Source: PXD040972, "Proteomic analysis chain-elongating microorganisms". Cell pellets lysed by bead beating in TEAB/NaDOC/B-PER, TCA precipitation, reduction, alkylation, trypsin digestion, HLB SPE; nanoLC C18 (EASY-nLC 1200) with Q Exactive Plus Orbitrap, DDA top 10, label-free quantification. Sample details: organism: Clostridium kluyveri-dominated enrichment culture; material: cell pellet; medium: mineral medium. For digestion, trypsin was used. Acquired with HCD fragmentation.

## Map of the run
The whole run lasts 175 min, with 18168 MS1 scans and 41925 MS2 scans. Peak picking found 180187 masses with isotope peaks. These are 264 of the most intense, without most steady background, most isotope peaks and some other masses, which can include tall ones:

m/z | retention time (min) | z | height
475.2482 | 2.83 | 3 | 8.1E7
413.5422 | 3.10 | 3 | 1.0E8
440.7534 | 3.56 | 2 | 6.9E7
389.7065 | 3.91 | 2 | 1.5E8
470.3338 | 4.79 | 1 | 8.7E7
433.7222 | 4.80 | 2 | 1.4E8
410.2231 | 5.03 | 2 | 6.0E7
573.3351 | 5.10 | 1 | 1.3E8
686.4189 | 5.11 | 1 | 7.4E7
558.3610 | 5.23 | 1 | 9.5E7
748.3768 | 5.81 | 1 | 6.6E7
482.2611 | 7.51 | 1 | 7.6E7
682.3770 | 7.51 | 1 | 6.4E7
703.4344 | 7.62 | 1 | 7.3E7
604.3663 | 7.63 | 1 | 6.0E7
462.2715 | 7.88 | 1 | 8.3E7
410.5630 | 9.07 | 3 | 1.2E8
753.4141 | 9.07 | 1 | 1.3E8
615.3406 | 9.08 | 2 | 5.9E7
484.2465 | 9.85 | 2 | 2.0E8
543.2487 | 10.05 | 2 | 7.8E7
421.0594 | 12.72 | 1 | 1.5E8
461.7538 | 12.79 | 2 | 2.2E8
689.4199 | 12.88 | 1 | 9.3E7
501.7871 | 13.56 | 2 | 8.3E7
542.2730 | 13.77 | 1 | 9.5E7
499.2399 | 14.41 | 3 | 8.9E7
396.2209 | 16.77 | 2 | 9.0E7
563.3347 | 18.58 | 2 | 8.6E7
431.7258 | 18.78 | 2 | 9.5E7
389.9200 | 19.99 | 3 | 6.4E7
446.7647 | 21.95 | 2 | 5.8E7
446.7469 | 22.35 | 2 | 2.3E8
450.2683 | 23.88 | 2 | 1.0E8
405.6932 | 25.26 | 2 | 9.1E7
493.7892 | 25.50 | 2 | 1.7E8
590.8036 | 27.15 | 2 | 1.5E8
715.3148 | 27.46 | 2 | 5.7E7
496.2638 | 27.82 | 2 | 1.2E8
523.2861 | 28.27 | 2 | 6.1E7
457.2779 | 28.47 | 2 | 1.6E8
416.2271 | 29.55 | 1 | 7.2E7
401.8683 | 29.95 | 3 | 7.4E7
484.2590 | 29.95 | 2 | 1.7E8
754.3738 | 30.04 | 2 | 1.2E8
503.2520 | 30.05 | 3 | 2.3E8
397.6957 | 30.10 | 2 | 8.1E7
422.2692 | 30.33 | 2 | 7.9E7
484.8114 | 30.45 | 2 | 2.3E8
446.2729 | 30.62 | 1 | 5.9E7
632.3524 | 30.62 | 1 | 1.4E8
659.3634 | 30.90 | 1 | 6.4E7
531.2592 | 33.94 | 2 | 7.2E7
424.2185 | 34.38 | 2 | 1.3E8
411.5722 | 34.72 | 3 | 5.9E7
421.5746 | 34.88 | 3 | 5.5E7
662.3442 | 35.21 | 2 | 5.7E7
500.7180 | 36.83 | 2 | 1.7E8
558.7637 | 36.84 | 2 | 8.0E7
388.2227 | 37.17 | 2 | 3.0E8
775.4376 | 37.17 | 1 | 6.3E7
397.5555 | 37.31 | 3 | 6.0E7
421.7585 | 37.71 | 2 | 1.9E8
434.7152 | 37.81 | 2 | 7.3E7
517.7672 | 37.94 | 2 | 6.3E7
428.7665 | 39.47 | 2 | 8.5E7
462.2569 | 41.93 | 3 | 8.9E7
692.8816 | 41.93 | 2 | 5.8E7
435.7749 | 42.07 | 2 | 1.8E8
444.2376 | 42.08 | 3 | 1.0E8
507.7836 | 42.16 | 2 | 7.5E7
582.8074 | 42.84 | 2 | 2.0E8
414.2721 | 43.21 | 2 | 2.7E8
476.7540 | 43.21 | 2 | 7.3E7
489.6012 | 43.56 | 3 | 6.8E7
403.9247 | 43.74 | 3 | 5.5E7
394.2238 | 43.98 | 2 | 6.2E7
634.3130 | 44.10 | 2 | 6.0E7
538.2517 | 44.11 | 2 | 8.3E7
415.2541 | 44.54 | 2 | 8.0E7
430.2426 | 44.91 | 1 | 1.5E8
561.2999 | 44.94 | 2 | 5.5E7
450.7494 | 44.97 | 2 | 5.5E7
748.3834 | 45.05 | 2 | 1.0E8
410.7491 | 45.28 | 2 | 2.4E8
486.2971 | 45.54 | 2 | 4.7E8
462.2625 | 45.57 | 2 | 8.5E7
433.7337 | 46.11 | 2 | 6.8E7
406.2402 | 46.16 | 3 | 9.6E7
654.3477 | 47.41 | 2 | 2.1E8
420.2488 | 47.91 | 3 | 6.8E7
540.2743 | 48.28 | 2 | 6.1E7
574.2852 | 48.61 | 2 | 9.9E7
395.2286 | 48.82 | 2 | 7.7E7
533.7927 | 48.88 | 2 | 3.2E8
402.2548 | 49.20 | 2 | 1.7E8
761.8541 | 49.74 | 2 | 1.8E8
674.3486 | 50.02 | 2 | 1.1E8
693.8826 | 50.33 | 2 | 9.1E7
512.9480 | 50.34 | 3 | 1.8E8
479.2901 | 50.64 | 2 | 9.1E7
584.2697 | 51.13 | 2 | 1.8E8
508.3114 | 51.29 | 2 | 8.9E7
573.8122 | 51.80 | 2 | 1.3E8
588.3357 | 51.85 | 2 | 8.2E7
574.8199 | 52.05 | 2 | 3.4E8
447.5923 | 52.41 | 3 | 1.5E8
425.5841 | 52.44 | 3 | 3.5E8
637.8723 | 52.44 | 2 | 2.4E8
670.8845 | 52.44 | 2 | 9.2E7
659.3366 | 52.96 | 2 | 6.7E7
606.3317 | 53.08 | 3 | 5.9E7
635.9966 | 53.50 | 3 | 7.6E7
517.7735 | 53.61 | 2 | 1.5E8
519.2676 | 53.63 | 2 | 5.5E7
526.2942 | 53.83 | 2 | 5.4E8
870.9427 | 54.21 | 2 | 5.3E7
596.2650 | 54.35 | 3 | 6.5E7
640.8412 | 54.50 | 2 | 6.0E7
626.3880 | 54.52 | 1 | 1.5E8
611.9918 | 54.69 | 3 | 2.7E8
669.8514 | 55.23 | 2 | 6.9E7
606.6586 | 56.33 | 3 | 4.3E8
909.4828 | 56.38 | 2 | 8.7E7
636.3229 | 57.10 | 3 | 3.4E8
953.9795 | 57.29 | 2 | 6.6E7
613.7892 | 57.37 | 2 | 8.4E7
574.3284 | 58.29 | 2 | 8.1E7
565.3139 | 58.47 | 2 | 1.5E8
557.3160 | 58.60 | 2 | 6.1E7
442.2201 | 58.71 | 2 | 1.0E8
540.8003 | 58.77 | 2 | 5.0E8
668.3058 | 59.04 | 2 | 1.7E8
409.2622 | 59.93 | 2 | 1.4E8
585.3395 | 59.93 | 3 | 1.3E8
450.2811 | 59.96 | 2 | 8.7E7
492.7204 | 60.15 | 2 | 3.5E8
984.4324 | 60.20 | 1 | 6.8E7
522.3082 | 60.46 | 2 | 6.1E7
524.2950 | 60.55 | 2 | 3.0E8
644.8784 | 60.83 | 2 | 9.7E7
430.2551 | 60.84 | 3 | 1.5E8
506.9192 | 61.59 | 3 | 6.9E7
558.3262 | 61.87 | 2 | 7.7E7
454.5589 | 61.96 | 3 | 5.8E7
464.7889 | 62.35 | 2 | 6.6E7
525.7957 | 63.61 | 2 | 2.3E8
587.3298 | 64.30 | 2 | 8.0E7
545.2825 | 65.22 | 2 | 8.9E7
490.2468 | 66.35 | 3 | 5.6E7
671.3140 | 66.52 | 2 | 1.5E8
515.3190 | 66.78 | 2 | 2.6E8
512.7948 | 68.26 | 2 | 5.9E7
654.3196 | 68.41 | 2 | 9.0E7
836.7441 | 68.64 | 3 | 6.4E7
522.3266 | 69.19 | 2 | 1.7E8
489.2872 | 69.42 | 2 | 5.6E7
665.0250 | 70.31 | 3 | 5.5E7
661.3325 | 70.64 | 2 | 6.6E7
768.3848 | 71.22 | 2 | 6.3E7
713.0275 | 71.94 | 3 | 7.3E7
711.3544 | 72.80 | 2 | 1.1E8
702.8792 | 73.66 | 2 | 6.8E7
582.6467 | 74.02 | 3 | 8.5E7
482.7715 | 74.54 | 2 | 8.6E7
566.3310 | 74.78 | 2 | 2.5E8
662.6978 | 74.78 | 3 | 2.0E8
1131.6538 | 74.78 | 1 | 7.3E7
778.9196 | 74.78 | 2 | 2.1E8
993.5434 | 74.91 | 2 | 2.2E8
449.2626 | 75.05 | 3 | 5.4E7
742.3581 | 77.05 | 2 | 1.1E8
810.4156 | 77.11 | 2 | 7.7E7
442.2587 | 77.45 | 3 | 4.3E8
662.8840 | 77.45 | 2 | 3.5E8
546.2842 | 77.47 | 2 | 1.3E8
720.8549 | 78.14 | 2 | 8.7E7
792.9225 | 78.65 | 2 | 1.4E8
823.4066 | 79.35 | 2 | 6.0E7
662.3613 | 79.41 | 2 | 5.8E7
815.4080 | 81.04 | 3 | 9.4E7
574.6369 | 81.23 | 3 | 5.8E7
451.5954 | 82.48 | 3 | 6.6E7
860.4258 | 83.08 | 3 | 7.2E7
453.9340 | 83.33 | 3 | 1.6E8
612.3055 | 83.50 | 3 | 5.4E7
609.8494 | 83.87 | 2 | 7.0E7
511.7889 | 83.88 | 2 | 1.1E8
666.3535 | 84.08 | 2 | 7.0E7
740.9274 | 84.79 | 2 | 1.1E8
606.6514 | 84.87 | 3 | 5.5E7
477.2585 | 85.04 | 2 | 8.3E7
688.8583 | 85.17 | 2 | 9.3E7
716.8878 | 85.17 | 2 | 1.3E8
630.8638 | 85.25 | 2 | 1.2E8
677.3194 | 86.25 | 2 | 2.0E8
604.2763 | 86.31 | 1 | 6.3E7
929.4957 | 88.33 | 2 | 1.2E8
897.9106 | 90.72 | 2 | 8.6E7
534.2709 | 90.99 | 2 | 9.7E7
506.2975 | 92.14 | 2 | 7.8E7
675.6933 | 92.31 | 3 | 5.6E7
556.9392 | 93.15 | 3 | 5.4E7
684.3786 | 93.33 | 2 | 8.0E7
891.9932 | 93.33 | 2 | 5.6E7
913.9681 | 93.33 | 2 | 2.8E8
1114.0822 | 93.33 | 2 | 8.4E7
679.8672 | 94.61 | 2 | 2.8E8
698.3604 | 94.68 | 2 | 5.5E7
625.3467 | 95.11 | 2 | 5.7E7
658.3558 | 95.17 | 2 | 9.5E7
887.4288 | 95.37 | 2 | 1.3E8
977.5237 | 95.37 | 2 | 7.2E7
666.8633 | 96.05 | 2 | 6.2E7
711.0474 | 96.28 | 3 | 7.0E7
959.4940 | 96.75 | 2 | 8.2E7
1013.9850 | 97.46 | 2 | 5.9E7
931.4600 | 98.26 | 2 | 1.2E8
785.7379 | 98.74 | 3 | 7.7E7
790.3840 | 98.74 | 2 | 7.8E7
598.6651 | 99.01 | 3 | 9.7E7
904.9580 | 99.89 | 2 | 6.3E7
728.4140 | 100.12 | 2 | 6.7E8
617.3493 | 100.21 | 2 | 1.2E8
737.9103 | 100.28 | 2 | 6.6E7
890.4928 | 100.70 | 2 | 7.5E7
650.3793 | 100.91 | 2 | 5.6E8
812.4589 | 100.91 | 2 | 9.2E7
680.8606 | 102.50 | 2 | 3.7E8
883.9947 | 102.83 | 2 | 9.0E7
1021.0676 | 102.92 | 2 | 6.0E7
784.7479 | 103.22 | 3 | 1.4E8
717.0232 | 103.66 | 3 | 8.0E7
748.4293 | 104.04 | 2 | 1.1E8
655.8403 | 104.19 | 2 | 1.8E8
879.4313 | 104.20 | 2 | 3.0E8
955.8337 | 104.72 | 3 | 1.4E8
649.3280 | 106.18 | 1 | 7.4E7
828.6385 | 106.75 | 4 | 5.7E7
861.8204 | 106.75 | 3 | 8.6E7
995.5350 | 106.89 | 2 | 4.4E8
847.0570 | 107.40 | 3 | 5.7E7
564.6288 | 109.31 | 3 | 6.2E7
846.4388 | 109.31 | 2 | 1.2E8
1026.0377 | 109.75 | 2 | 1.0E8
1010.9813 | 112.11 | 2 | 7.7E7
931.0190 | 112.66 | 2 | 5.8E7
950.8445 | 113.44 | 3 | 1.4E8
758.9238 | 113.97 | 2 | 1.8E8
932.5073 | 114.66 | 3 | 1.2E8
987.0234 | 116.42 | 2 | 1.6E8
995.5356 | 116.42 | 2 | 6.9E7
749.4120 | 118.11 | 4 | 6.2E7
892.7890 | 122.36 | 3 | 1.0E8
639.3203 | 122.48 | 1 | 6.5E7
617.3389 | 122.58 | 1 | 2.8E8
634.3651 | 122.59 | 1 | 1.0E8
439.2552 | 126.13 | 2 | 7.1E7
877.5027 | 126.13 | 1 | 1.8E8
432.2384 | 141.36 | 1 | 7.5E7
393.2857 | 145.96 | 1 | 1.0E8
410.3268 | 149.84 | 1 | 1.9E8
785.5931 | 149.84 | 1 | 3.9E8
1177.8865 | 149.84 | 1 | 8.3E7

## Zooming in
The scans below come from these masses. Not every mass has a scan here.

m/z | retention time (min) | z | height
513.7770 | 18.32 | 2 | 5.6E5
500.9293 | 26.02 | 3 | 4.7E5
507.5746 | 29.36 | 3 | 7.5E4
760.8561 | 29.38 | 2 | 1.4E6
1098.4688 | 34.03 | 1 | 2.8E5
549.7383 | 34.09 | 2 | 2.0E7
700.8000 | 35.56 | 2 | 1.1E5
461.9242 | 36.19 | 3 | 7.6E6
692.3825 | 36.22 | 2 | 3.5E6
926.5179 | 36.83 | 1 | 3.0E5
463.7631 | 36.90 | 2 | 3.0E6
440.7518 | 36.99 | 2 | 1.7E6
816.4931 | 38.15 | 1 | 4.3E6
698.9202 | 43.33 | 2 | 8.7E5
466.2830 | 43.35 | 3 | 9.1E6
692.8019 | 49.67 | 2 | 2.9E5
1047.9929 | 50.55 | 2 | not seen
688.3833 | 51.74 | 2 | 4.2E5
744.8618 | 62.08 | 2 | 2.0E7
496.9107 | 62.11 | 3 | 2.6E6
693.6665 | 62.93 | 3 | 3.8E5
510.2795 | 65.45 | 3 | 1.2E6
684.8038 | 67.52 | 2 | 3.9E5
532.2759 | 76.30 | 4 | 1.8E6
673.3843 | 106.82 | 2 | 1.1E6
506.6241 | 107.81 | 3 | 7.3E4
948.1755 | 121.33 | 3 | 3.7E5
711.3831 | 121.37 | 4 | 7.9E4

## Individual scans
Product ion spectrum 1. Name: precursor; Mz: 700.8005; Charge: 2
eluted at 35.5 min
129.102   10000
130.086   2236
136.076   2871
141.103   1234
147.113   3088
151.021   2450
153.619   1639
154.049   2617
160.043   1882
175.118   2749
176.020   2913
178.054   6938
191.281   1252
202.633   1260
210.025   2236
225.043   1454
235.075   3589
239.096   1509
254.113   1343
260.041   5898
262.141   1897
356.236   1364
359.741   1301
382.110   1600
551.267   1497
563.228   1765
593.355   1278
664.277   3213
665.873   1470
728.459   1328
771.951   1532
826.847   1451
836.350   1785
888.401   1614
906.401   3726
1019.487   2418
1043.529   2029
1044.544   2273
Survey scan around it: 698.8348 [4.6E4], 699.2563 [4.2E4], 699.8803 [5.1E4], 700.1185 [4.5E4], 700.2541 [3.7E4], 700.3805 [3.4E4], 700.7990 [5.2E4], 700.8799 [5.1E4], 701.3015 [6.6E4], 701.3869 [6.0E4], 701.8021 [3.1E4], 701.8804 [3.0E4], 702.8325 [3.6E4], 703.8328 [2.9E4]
Labelled peaks:
147.11	y1 +K
262.14	y2 +D
563.23	y5 +GDE
664.28	y6 +T
906.40	y8 +EI
1019.49	y9 +I
235.08	b2 +SM[Oxidation]
382.11	b3 +M[Oxidation]
129.10	y1-H2O
130.09	y1-NH3
888.40	y8-H2O
Best match: SM[Oxidation]M[Oxidation]IEITGDEDK
Confidence in the match: confident, 99%
Lower-ranked matches: none

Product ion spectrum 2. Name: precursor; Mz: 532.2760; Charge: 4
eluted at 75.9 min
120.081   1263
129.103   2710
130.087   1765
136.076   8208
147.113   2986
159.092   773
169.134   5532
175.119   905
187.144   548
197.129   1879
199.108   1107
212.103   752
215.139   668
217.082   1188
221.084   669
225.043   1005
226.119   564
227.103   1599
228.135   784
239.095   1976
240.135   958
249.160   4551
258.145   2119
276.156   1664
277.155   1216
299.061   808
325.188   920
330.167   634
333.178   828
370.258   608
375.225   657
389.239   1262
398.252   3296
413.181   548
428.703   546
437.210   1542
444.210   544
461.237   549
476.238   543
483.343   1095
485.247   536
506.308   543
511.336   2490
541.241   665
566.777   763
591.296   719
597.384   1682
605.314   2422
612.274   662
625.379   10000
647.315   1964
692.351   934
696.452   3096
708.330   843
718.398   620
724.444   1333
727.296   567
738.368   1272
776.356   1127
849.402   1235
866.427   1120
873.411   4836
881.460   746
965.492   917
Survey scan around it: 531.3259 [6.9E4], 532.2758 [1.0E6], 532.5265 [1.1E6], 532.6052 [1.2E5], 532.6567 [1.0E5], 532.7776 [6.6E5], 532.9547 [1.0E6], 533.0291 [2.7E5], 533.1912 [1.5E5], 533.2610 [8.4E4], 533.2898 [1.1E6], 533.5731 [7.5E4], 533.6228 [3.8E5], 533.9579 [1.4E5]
Labelled peaks:
147.11	y1 +K
276.16	y2 +E
389.24	y3 +I
605.31	y5 +SE
718.40	y6 +I
881.46	y7 +Y
277.16	b2 +LY
566.78	b9++
129.10	y1-H2O
130.09	y1-NH3
258.15	y2-H2O
249.16	a2
330.17	int ISE
136.08	imm Y
Best match: LYPNKDYHTLYISEIEK
Confidence in the match: confident, 99%
Lower-ranked matches: none
Looks chimeric with: RGIAINVPEWQADK (3+, m/z 532.95): y3 333.18, b4 398.25, y4 461.24, b5 511.34, b6 625.38, y5 647.32, b7 724.44, y6 776.36, y7 873.41

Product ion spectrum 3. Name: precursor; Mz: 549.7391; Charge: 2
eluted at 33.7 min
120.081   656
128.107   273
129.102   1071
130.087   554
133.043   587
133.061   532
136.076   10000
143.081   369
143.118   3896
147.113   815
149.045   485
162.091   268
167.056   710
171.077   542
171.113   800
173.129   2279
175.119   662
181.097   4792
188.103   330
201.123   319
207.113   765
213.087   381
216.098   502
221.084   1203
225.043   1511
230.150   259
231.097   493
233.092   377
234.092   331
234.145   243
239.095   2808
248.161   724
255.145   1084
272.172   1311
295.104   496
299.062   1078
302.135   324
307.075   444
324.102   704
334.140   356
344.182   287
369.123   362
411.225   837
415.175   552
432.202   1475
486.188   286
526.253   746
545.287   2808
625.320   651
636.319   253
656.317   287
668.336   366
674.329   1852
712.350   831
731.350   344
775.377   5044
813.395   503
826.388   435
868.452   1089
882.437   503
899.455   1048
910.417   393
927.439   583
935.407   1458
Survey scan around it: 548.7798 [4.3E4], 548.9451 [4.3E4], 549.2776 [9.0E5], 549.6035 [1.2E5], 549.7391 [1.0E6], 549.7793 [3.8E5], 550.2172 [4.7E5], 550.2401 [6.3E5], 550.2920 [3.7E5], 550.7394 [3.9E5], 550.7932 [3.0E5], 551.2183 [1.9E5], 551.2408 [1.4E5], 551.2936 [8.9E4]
Labelled peaks:
175.12	y1 +R
272.17	y2 +P
432.20	y3 +C[Carbamidomethyl]
545.29	y4 +L
674.33	y5 +E
775.38	y6 +T
935.41	y7 +C[Carbamidomethyl]
324.10	b2 +YC[Carbamidomethyl]
255.15	y2-NH3
415.18	y3-NH3
656.32	y5-H2O
344.18	int TEL
133.04	imm C(cam)
136.08	imm Y
Best match: YC[Carbamidomethyl]TELC[Carbamidomethyl]PR
Confidence in the match: confident, 99%
Lower-ranked matches: none

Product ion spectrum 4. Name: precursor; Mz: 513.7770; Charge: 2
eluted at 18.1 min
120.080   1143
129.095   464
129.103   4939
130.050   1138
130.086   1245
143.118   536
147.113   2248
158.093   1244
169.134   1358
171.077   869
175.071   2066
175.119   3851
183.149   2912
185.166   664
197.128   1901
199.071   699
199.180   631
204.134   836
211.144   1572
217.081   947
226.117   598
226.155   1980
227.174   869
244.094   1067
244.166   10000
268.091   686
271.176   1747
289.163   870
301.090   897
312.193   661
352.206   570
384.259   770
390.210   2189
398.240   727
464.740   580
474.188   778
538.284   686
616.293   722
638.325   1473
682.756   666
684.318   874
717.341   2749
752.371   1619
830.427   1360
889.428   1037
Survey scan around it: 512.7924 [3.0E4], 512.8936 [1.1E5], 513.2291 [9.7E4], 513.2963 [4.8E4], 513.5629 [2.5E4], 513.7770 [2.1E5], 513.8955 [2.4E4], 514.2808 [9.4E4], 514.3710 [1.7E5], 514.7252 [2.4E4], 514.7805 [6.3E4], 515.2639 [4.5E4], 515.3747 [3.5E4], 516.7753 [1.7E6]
Labelled peaks:
147.11	y1 +K
244.17	y2 +P
616.29	y5 +EQD
717.34	y6 +T
830.43	y7 +I
197.13	b2 +VP
129.10	y1-H2O
130.09	y1-NH3
226.16	y2-H2O
169.13	a2
312.19	int PIT
684.32	int PITEQD
Best match: VPITEQDPK
Confidence in the match: confident, 99%
Lower-ranked matches: none

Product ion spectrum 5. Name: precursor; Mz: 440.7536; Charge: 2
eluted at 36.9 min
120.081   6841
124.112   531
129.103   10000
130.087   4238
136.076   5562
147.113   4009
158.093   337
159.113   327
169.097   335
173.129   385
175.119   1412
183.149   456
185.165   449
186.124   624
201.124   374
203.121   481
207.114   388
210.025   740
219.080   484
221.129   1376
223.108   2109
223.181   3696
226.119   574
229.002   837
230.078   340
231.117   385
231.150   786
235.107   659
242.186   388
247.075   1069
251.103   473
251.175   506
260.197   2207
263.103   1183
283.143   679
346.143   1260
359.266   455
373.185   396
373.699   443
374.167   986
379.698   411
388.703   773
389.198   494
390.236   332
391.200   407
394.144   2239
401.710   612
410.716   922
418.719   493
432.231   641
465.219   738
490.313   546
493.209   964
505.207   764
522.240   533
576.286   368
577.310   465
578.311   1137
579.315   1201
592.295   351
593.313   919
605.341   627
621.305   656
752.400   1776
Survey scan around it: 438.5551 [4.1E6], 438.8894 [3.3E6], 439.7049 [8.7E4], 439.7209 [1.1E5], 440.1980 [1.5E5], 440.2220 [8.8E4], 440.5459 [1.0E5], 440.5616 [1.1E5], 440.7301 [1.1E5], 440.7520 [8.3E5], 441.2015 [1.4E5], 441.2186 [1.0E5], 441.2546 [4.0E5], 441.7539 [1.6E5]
Labelled peaks:
147.11	y1 +K
260.20	y2 +I
359.27	y3 +V
490.31	y4 +M
605.34	y5 +D
752.40	y6 +F
391.20	b3 +KFD
522.24	b4 +M
621.31	b5 +V
129.10	y1-H2O
130.09	y1-NH3
242.19	y2-H2O
373.19	b3-H2O
374.17	b3-NH3
505.21	b4-NH3
593.31	a5
432.23	p-NH3++
346.14	int DMV
394.14	int FDM
493.21	int FDMV
120.08	imm F
Best match: KFDMVIK
Confidence in the match: confident, 99%
Lower-ranked matches: none

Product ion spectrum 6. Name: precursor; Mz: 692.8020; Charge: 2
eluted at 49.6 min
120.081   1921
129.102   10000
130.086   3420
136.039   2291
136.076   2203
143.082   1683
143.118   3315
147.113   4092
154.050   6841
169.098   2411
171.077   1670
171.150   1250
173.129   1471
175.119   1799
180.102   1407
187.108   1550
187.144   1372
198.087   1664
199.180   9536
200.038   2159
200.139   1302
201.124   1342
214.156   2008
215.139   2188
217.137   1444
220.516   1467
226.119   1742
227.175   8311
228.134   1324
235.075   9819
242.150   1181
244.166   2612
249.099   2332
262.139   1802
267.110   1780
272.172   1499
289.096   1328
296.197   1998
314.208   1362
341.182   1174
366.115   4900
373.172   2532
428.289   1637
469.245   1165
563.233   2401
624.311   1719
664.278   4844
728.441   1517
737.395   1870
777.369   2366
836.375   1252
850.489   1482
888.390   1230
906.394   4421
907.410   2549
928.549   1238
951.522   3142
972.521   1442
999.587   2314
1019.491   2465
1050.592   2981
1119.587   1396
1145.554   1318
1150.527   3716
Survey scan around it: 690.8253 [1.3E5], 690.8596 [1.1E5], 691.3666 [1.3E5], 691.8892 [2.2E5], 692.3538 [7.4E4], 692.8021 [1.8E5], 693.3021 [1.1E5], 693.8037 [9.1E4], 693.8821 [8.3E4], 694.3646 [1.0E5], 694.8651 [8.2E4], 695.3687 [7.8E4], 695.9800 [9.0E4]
Compared with scan 1, this peptide measures about 16.00 Da lighter. The peaks in common include that scan's b2, y1, y2, y5, y6 and y9. Shifted by that mass: scan 1's b3 to 366.12.
Labelled peaks:
147.11	y1 +K
262.14	y2 +D
563.23	y5 +GDE
664.28	y6 +T
777.37	y7 +I
1019.49	y9 +IE
1150.53	y10 +M
235.08	b2 +SM[Oxidation]
366.12	b3 +M
129.10	y1-H2O
130.09	y1-NH3
373.17	y3-H2O
888.39	y8-H2O
171.08	b2-CH4SO
Best match: SM[Oxidation]MIEITGDEDK
Confidence in the match: confident, 99%
Lower-ranked matches: none

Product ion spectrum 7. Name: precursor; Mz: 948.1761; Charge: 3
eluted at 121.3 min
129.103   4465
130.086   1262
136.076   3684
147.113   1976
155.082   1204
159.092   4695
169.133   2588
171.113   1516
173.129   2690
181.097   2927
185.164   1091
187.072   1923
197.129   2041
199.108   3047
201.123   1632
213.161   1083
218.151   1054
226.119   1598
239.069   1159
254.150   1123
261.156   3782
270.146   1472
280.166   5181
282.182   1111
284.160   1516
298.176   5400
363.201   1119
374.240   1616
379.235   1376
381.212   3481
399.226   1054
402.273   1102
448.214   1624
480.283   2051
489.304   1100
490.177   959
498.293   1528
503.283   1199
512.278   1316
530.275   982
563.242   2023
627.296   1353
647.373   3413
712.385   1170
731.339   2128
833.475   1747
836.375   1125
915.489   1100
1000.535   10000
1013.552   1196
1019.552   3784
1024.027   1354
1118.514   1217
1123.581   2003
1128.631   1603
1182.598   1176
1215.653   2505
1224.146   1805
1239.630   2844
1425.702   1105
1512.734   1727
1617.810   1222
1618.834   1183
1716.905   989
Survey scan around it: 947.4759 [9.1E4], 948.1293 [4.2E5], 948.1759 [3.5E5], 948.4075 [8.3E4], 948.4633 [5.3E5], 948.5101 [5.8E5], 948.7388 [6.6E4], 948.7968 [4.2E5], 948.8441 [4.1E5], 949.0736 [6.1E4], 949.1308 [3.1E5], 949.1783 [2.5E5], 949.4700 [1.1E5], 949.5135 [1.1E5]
Labelled peaks:
147.11	y1 +K
261.16	y2 +N
374.24	y3 +I
503.28	y4 +E
1000.54	y9
1128.63	y10 +K
1215.65	y11 +S
1617.81	y14 +C[Carbamidomethyl]EL
915.49	y16++ +LV
1123.58	y20++
197.13	b2 +VP
298.18	b3 +T
498.29	b5 +VT
1013.55	b10
129.10	y1-H2O
130.09	y1-NH3
280.17	b3-H2O
379.24	b4-H2O
480.28	b5-H2O
169.13	a2
270.15	int PAT
399.23	int PTVT
627.30	int PATVEE
Best match: VPTVTVSITDLVC[Carbamidomethyl]ELSKPATVEEINK
Confidence in the match: confident, 99%
Lower-ranked matches: none
Looks chimeric with: SNWTTTDNVVLVSGEGYADSVSASALAK (3+, m/z 948.13): y2 218.15, y4 402.27, y5 489.30, y7 647.37, y9 833.48, b10 1118.51, y12 1182.60, y13 1239.63

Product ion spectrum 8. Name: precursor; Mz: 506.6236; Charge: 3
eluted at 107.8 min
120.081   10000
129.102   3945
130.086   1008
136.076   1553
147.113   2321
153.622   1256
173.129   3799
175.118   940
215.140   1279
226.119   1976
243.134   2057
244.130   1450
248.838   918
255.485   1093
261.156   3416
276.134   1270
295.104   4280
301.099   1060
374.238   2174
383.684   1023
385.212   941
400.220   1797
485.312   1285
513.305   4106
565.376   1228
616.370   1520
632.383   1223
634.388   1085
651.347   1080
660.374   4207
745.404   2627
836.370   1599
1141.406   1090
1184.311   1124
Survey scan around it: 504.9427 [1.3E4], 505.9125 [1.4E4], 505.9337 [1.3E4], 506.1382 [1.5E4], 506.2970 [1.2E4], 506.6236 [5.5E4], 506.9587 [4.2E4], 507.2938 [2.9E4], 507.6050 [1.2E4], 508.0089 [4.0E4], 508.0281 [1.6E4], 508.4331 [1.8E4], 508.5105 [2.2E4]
Labelled peaks:
147.11	y1 +K
261.16	y2 +N
374.24	y3 +L
616.37	y5 +EL
745.40	y6 +E
400.22	b4
513.31	b5 +I
660.37	b6 +F
129.10	y1-H2O
130.09	y1-NH3
244.13	y2-NH3
485.31	a5
215.14	int LE-CO
243.13	int LE
120.08	imm F
Best match: KGDVIFLEELLNK
Confidence in the match: confident, 99%
Lower-ranked matches: none

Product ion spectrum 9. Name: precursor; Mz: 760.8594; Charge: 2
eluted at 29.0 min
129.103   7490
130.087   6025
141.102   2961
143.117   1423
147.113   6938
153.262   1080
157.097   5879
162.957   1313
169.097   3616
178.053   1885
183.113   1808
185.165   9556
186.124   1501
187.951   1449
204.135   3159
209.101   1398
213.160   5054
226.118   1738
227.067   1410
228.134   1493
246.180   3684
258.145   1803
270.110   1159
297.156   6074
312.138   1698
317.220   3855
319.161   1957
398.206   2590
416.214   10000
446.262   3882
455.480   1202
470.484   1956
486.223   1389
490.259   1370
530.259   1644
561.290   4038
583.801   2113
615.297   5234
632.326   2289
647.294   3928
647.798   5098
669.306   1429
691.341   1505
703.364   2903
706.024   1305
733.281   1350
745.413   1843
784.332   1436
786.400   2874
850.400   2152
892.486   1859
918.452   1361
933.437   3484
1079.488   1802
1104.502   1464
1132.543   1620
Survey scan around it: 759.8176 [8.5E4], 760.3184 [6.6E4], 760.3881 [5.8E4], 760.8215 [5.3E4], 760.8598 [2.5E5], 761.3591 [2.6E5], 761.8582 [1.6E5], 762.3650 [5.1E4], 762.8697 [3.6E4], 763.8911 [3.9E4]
Labelled peaks:
147.11	y1 +K
246.18	y2 +V
317.22	y3 +A
446.26	y4 +E
561.29	y5 +D
632.33	y6 +A
703.36	y7 +A
850.40	y8 +M[Oxidation]
647.29	y12++
157.10	b2 +VG
228.13	b3 +A
130.09	y1-NH3
615.30	y6-NH3
786.40	y8-CH4SO
933.44	y9-CH4SO
129.10	a2
226.12	int GAP
297.16	int PAQ
647.80	y12++ isotope
Best match: VGAPAQM[Oxidation]M[Oxidation]AADEAVK
Confidence in the match: confident, 99%
Lower-ranked matches: none

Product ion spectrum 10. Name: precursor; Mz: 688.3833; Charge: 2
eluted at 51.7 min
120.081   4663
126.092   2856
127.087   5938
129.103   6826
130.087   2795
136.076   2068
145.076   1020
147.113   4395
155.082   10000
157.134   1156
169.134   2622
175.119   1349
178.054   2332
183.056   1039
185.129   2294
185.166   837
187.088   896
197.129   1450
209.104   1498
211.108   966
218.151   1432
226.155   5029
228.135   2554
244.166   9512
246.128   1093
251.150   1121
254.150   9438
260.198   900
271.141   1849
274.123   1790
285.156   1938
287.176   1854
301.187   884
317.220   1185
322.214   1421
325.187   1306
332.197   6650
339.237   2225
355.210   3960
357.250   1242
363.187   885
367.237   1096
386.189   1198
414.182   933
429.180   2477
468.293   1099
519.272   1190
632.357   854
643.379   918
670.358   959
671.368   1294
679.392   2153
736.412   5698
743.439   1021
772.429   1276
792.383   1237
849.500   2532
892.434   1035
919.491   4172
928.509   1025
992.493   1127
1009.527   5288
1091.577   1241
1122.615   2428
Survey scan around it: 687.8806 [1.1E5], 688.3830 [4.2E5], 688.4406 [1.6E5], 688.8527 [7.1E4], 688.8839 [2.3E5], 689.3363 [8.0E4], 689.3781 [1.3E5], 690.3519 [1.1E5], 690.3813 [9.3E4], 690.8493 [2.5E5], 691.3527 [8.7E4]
Labelled peaks:
147.11	y1 +K
218.15	y2 +A
355.21	y3 +H
468.29	y4 +I
679.39	y6 +PN
736.41	y7 +G
849.50	y8 +I
1009.53	y9 +C[Carbamidomethyl]
1122.62	y10 +I
155.08	b2 +GP
254.15	b3 +V
367.24	b4 +I
129.10	y1-H2O
130.09	y1-NH3
992.49	y9-NH3
127.09	a2
226.16	a3
339.24	a4
169.13	int PV-CO
197.13	int PV
209.10	int HA
228.14	int NI
246.13	int IC[Carbamidomethyl]-CO
251.15	int IH
274.12	int IC[Carbamidomethyl]
325.19	int PNI
Best match: GPVIC[Carbamidomethyl]IGPNIHAK
Confidence in the match: probable, 90%
Lower-ranked matches: none

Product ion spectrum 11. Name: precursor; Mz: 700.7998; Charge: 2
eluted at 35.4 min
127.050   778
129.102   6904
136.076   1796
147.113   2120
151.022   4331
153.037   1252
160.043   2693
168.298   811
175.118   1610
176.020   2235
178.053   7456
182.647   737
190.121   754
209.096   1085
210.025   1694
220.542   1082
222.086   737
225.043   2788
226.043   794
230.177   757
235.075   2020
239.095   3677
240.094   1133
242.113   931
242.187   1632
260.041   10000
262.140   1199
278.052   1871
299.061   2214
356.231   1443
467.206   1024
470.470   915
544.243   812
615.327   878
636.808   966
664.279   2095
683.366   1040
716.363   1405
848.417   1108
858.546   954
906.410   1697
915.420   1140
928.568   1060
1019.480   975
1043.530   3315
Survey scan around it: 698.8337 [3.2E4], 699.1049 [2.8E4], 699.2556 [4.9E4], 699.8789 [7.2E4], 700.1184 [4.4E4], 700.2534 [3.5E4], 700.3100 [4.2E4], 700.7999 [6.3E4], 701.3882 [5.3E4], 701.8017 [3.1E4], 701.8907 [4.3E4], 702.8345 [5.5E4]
Same precursor as scan 1 and at about the same time. Shared peaks include that scan's b2, y1, y2, y6, y8 and y9.
Labelled peaks:
147.11	y1 +K
262.14	y2 +D
664.28	y6
906.41	y8 +EI
1019.48	y9 +I
235.08	b2 +SM[Oxidation]
129.10	y1-H2O
Best match: SM[Oxidation]M[Oxidation]IEITGDEDK
Confidence in the match: probable, 90%
Lower-ranked matches: none

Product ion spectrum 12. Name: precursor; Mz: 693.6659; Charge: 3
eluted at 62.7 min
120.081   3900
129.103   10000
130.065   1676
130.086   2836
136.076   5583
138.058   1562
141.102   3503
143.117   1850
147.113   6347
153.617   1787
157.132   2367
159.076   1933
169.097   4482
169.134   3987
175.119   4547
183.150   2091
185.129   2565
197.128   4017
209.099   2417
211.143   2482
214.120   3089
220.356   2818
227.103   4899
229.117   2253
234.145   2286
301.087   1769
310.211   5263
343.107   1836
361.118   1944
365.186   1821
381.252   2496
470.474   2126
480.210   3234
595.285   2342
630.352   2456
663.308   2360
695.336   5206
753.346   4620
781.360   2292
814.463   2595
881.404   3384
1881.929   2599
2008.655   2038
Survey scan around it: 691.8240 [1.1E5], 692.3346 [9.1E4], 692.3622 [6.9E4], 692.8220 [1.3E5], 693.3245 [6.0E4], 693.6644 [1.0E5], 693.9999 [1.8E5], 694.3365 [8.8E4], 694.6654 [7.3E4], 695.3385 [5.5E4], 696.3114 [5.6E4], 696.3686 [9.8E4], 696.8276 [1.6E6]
Labelled peaks:
147.11	y1 +K
234.15	y2 +S
365.19	y3 +M
480.21	y4 +D
753.35	y7 +SSV
881.40	y8 +Q
211.14	b2 +IP
310.21	b3 +V
129.10	y1-H2O
130.09	y1-NH3
183.15	a2
381.25	int PVIA
Best match: IPVIAGTGNNC[Carbamidomethyl]TQSSVDMSK
Confidence in the match: probable, 90%
Lower-ranked matches: none

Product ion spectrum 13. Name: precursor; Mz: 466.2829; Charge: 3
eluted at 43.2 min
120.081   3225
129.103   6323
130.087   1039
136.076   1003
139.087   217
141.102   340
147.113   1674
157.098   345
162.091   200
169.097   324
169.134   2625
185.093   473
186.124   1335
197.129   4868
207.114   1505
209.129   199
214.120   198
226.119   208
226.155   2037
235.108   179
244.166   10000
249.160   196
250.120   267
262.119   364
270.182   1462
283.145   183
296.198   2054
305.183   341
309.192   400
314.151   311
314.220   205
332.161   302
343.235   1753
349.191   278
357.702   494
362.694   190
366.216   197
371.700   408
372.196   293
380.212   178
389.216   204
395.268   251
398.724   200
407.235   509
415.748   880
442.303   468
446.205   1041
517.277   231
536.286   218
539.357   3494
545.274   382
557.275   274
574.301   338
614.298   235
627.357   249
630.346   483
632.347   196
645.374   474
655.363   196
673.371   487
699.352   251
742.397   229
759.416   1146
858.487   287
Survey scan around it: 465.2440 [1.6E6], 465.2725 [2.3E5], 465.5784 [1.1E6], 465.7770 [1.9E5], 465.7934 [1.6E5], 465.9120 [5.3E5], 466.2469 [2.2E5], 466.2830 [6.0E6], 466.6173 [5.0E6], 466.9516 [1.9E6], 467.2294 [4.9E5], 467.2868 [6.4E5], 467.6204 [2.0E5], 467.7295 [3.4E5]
Labelled peaks:
147.11	y1 +K
244.17	y2 +P
343.24	y3 +V
442.30	y4 +V
539.36	y5 +P
270.18	y5++
186.12	b2 +GK
314.22	b3 +K
645.37	b6 +PSF
759.42	b7 +N
380.21	b7++
858.49	b8 +V
129.10	y1-H2O
130.09	y1-NH3
226.16	y2-H2O
169.10	b2-NH3
627.36	b6-H2O
742.40	b7-NH3
371.70	b7-NH3++
157.10	int PS-CO
169.13	int VP-CO
185.09	int PS
197.13	int VP
207.11	int SF-CO
214.12	int NV
235.11	int SF
262.12	int FN
296.20	int VPV
314.15	int PSF-H2O
332.16	int PSF
395.27	int VPVV
446.21	int PSFN
545.27	int PSFNV
120.08	imm F
Best match: GKKPSFNVPVVPK
Confidence in the match: confident, 99%
Lower-ranked matches: none

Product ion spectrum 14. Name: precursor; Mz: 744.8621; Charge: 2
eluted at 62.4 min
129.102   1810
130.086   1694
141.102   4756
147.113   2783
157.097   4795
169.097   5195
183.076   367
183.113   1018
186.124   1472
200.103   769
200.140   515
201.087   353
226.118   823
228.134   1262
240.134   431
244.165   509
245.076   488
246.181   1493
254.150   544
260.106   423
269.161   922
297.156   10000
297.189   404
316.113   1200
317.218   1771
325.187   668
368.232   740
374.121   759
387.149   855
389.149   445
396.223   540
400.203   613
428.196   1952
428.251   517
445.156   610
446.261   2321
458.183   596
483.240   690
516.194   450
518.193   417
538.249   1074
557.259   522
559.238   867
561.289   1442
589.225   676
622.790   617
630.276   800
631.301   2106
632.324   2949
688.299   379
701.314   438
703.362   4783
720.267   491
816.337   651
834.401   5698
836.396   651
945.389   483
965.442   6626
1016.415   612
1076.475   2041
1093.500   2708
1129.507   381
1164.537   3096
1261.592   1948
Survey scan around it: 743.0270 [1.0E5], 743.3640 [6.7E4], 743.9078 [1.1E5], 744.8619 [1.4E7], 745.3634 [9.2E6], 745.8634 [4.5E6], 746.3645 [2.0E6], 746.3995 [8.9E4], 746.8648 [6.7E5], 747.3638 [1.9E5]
Against scan 9, this peptide measures about 31.99 Da lighter. The peaks in common include that scan's b3, y1, y2, y3, y4, y5, y6 and y7. Moved by the same mass, divided by the ion's charge: scan 9's y12++ to 631.30.
Labelled peaks:
147.11	y1 +K
246.18	y2 +V
317.22	y3 +A
446.26	y4 +E
561.29	y5 +D
632.32	y6 +A
703.36	y7 +A
834.40	y8 +M
965.44	y9 +M
1093.50	y10 +Q
1164.54	y11 +A
1261.59	y12 +P
631.30	y12++
157.10	b2 +VG
228.13	b3 +A
325.19	b4 +P
396.22	b5 +A
130.09	y1-NH3
428.25	y4-H2O
1076.48	y10-NH3
538.25	y10-H2O++
622.79	y12-NH3++
129.10	a2
200.14	a3
368.23	a5
141.10	int AP-CO
169.10	int AP
183.08	int EA-H2O
200.10	int AQ
201.09	int EA
226.12	int GAP
240.13	int APA
245.08	int DE
260.11	int QM
297.16	int PAQ
316.11	int ADE
387.15	int AADE
389.15	int MAAD
428.20	int PAQM
559.24	int PAQMM
630.28	int PAQMMA
Best match: VGAPAQMMAADEAVK
Confidence in the match: confident, 99%
Lower-ranked matches: none

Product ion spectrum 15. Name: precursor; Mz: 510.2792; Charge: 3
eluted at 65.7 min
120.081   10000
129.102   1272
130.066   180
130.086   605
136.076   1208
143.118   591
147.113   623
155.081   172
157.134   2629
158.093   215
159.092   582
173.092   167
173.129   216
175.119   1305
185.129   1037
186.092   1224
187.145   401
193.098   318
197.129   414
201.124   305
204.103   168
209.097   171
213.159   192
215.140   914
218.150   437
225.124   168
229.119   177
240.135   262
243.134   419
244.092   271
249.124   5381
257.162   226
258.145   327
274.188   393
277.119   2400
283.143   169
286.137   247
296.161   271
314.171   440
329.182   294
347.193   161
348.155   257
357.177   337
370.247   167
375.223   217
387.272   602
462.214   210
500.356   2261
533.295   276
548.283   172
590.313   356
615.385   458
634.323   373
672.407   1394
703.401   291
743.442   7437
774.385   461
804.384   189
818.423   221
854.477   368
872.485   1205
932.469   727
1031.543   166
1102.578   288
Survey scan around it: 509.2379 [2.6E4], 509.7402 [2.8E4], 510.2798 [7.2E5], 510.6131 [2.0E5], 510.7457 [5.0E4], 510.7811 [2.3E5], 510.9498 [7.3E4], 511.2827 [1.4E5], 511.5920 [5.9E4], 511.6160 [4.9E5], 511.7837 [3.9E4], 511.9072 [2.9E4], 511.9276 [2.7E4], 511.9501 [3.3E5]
Labelled peaks:
147.11	y1 +K
218.15	y2 +A
347.19	y3 +E
462.21	y4 +D
590.31	y5 +K
703.40	y6 +L
818.42	y7 +D
932.47	y8 +N
1031.54	y9 +V
1102.58	y10 +A
185.13	b2 +AI
314.17	b3 +E
129.10	y1-H2O
130.09	y1-NH3
201.12	y2-NH3
329.18	y3-H2O
296.16	b3-H2O
157.13	a2
Best match: AIELAVNDLKDEAK
Confidence in the match: confident, 99%
Lower-ranked matches: none

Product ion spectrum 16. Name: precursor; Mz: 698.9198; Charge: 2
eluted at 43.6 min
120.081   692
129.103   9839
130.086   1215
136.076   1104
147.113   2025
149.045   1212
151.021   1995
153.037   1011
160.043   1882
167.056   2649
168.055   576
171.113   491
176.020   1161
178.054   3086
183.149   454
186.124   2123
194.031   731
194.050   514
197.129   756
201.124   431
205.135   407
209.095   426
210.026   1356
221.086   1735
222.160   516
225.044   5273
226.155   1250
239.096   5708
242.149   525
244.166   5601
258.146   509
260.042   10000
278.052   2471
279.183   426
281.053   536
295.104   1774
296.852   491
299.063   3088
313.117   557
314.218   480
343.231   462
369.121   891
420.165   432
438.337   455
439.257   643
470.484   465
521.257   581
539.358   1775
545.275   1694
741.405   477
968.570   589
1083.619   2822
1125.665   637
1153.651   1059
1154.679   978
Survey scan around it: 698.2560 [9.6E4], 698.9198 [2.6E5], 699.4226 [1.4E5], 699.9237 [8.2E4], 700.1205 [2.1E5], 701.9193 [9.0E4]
The same neutral mass as scan 13, in a different charge state and at about the same time. Recurring here: that scan's b2, b3, y1, y2, y3 and y5.
Labelled peaks:
147.11	y1 +K
244.17	y2 +P
343.23	y3 +V
539.36	y5 +PV
1083.62	y10
186.12	b2 +GK
314.22	b3 +K
1153.65	b11
129.10	y1-H2O
130.09	y1-NH3
226.16	y2-H2O
968.57	y9-H2O
741.41	b7-H2O
545.28	int PSFNV
120.08	imm F
Best match: GKKPSFNVPVVPK
Confidence in the match: confident, 99%
Lower-ranked matches: none

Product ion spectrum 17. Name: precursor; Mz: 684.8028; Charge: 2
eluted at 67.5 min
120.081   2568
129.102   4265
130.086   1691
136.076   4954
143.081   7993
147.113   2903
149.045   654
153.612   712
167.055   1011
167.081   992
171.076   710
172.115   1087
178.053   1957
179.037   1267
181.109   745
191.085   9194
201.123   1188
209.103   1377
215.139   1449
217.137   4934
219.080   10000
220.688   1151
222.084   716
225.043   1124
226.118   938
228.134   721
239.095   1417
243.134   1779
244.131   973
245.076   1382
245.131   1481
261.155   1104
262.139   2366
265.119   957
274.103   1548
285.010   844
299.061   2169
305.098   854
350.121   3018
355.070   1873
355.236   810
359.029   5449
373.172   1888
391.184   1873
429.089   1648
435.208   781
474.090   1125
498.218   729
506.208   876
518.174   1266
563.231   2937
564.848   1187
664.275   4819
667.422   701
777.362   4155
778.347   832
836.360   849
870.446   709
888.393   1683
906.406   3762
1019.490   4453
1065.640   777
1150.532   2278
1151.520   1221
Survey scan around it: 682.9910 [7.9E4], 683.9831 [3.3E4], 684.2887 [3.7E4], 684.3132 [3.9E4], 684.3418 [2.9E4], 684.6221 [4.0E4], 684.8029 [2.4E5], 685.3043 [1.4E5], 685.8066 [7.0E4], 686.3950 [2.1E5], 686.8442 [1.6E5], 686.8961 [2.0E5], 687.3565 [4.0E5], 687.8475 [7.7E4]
Relative to scan 6, this peptide measures about 16.00 Da lighter. Recurring here: scan 6's y1, y2, y5, y6, y7, y9 and y10. Shifted by that mass: that scan's b2 to 219.08, b3 to 350.12.
Labelled peaks:
147.11	y1 +K
262.14	y2 +D
391.18	y3 +E
506.21	y4 +D
563.23	y5 +G
664.28	y6 +T
777.36	y7 +I
906.41	y8 +E
1019.49	y9 +I
1150.53	y10 +M
219.08	b2 +SM
350.12	b3 +M
129.10	y1-H2O
130.09	y1-NH3
244.13	y2-H2O
373.17	y3-H2O
888.39	y8-H2O
191.09	a2
215.14	int IT
217.14	int MI-CO
243.13	int IE
245.08	int DE
245.13	int MI
274.10	int TGD
Best match: SMMIEITGDEDK
Confidence in the match: confident, 99%
Lower-ranked matches: none

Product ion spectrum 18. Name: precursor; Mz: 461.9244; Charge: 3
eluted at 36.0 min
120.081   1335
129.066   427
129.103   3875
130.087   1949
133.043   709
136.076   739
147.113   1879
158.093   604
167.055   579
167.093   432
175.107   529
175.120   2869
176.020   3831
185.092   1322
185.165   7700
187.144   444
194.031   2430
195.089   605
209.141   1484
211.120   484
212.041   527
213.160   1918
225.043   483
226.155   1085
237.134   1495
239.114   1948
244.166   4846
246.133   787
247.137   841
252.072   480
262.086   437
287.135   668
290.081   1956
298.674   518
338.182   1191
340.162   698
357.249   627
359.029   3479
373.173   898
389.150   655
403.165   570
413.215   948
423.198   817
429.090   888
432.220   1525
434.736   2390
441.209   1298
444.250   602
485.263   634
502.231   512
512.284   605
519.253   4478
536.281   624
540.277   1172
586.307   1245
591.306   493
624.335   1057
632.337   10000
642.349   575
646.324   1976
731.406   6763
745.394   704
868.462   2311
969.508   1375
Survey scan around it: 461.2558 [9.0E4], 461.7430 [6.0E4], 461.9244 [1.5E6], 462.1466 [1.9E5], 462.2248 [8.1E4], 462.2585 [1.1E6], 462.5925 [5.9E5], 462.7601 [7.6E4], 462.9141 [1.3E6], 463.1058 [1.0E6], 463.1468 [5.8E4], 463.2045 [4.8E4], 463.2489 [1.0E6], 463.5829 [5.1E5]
Labelled peaks:
175.12	y1 +R
432.22	y4 +GAE
519.25	y5 +S
632.34	y6 +L
731.41	y7 +V
868.46	y8 +H
434.74	y8++
969.51	y9 +T
485.26	y9++
586.31	y11++ +TT
213.16	b2 +VL
158.09	y1-NH3
287.14	y2-NH3
502.23	y5-NH3
185.17	a2
129.07	int GA
209.14	int HV-CO
211.12	int TH-CO
237.13	int HV
239.11	int TH
338.18	int THV
340.16	int TTH
441.21	int TTTH
Best match: VLTTTHVLSGAER
Confidence in the match: confident, 99%
Lower-ranked matches: none
Looks chimeric with: VKDTPTVC[Carbamidomethyl]EIPK (3+, m/z 462.91): y1 147.11, y2 244.17, y3 357.25, b6 642.35, y5 646.32, y6 745.39

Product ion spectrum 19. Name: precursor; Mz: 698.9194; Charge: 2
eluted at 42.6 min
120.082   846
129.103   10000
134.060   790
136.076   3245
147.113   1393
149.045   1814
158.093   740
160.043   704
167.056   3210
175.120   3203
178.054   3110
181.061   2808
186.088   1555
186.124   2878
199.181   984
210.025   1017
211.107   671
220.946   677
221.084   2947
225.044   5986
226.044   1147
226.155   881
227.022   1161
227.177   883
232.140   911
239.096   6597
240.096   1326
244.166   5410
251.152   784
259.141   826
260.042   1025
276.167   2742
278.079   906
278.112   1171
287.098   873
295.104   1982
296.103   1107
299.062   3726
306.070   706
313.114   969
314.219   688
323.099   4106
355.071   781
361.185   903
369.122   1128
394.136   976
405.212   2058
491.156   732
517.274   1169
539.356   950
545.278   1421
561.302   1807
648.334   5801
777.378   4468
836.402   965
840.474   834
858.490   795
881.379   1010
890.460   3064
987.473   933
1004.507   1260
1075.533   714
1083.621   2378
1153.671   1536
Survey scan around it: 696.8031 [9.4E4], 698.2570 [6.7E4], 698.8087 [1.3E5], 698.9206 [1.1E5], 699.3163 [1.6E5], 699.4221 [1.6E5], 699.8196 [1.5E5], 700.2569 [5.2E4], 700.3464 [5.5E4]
Same precursor as scan 16. Recurring here: that scan's b2, b3, b11, y1, y2, y5 and y10.
Labelled peaks:
147.11	y1 +K
244.17	y2 +P
539.36	y5 +PVV
1083.62	y10
186.12	b2 +GK
314.22	b3 +K
858.49	b8
1153.67	b11 +PVV
129.10	y1-H2O
226.16	y2-H2O
840.47	b8-H2O
120.08	imm F
Best match: GKKPSFNVPVVPK
Confidence in the match: probable, 90%
Lower-ranked matches: none

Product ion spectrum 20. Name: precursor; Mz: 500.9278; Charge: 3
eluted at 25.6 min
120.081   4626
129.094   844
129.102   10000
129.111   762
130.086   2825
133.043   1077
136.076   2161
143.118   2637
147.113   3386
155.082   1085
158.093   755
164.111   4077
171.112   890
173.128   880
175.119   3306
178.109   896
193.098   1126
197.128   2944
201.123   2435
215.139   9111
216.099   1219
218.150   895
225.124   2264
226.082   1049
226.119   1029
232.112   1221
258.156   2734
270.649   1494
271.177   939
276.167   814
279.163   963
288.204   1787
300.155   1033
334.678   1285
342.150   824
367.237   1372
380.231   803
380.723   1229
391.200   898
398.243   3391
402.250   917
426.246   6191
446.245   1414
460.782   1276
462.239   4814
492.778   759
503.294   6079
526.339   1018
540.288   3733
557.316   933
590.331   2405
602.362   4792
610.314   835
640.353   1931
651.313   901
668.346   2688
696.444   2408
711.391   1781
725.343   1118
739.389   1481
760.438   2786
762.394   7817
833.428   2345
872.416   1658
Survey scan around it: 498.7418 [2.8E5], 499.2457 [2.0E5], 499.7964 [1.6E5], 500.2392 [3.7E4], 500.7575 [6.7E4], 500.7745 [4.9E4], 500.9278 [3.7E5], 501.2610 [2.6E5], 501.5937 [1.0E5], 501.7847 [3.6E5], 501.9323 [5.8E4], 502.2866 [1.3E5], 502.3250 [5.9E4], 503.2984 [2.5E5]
Labelled peaks:
175.12	y1 +R
288.20	y2 +L
402.25	y3 +N
503.29	y4 +T
602.36	y5 +V
762.39	y6 +C[Carbamidomethyl]
833.43	y7 +A
258.16	b2 +RT
178.11	b3++ +P
426.25	b4 +A
540.29	b5 +N
270.65	b5++
668.35	b6 +Q
334.68	b6++
739.39	b7 +A
158.09	y1-NH3
271.18	y2-NH3
129.11	a1
640.35	a6
711.39	a7
133.04	imm C(cam)
Best match: RTPANQAC[Carbamidomethyl]VTNLR
Confidence in the match: confident, 99%
Lower-ranked matches: none

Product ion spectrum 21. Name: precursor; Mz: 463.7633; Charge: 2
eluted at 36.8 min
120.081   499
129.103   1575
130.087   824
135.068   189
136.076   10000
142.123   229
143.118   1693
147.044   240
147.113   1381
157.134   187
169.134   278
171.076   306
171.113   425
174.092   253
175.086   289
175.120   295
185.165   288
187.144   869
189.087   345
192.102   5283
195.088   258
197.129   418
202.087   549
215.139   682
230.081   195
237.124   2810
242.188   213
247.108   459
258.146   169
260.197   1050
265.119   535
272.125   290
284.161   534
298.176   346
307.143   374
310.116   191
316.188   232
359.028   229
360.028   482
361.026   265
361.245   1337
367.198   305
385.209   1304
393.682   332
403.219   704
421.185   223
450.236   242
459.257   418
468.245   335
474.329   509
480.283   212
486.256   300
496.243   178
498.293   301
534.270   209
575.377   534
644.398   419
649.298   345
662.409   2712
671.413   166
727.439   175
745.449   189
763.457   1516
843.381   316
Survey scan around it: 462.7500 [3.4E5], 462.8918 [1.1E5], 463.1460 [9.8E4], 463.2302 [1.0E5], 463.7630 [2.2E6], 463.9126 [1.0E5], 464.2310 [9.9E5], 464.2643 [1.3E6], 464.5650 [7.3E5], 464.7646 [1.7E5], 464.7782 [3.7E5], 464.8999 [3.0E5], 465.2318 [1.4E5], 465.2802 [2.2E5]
Labelled peaks:
147.11	y1 +K
260.20	y2 +L
361.25	y3 +T
474.33	y4 +L
575.38	y5 +T
662.41	y6 +S
763.46	y7 +T
265.12	b2 +YT
129.10	y1-H2O
130.09	y1-NH3
242.19	y2-H2O
644.40	y6-H2O
745.45	y7-H2O
247.11	b2-H2O
237.12	a2
171.08	int TS-H2O
187.14	int TL-CO
189.09	int TS
197.13	int TL-H2O
215.14	int TL
298.18	int TLT-H2O
316.19	int TLT
403.22	int TSTL
136.08	imm Y
Best match: YTSTLTLK
Confidence in the match: confident, 99%
Lower-ranked matches: none
Looks chimeric with: AVITYGHDLNC[Carbamidomethyl]K (3+, m/z 464.23): b2 171.11, y2 307.14, y3 421.19, y4 534.27, y5 649.30, y7 843.38

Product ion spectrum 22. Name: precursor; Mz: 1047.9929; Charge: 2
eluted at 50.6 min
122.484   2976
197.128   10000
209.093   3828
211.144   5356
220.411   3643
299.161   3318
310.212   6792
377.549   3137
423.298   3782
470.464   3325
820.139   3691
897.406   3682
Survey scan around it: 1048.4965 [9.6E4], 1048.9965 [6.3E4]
Against scan 12, the neutral mass is about 16.00 Da heavier. Recurring here: that scan's b2 and b3. Shifted by that mass: scan 12's y8 to 897.41.
Labelled peaks:
897.41	y8
211.14	b2 +IP
310.21	b3 +V
423.30	b4 +I
Best match: IPVIAGTGNNC[Carbamidomethyl]TQSSVDM[Oxidation]SK
Confidence in the match: possible, 60%
Lower-ranked matches: none

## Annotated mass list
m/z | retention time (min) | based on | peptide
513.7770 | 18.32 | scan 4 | VPITEQDPK
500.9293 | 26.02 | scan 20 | RTPANQAC[Carbamidomethyl]VTNLR
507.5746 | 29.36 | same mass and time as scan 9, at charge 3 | VGAPAQM[Oxidation]M[Oxidation]AADEAVK
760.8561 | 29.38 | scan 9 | VGAPAQM[Oxidation]M[Oxidation]AADEAVK
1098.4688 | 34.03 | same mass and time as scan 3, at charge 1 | YC[Carbamidomethyl]TELC[Carbamidomethyl]PR
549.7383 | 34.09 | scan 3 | YC[Carbamidomethyl]TELC[Carbamidomethyl]PR
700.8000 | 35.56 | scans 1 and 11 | SM[Oxidation]M[Oxidation]IEITGDEDK
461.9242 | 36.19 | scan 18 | VLTTTHVLSGAER
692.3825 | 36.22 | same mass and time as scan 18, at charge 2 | VLTTTHVLSGAER
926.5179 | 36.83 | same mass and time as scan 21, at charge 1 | YTSTLTLK
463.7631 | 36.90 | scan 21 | YTSTLTLK
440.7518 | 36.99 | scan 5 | KFDMVIK
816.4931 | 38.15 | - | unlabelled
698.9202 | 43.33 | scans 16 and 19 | GKKPSFNVPVVPK
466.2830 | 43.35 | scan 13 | GKKPSFNVPVVPK
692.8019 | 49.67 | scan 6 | SM[Oxidation]MIEITGDEDK
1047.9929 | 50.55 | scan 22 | IPVIAGTGNNC[Carbamidomethyl]TQSSVDM[Oxidation]SK (uncertain)
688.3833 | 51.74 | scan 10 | GPVIC[Carbamidomethyl]IGPNIHAK
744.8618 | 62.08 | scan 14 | VGAPAQMMAADEAVK
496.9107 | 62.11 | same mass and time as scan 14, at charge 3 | VGAPAQMMAADEAVK
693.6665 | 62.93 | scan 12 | IPVIAGTGNNC[Carbamidomethyl]TQSSVDMSK
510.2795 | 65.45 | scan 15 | AIELAVNDLKDEAK
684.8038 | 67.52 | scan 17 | SMMIEITGDEDK
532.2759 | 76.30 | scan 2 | LYPNKDYHTLYISEIEK
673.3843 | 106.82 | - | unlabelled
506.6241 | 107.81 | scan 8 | KGDVIFLEELLNK
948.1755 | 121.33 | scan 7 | VPTVTVSITDLVC[Carbamidomethyl]ELSKPATVEEINK
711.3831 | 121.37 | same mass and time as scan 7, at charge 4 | VPTVTVSITDLVC[Carbamidomethyl]ELSKPATVEEINK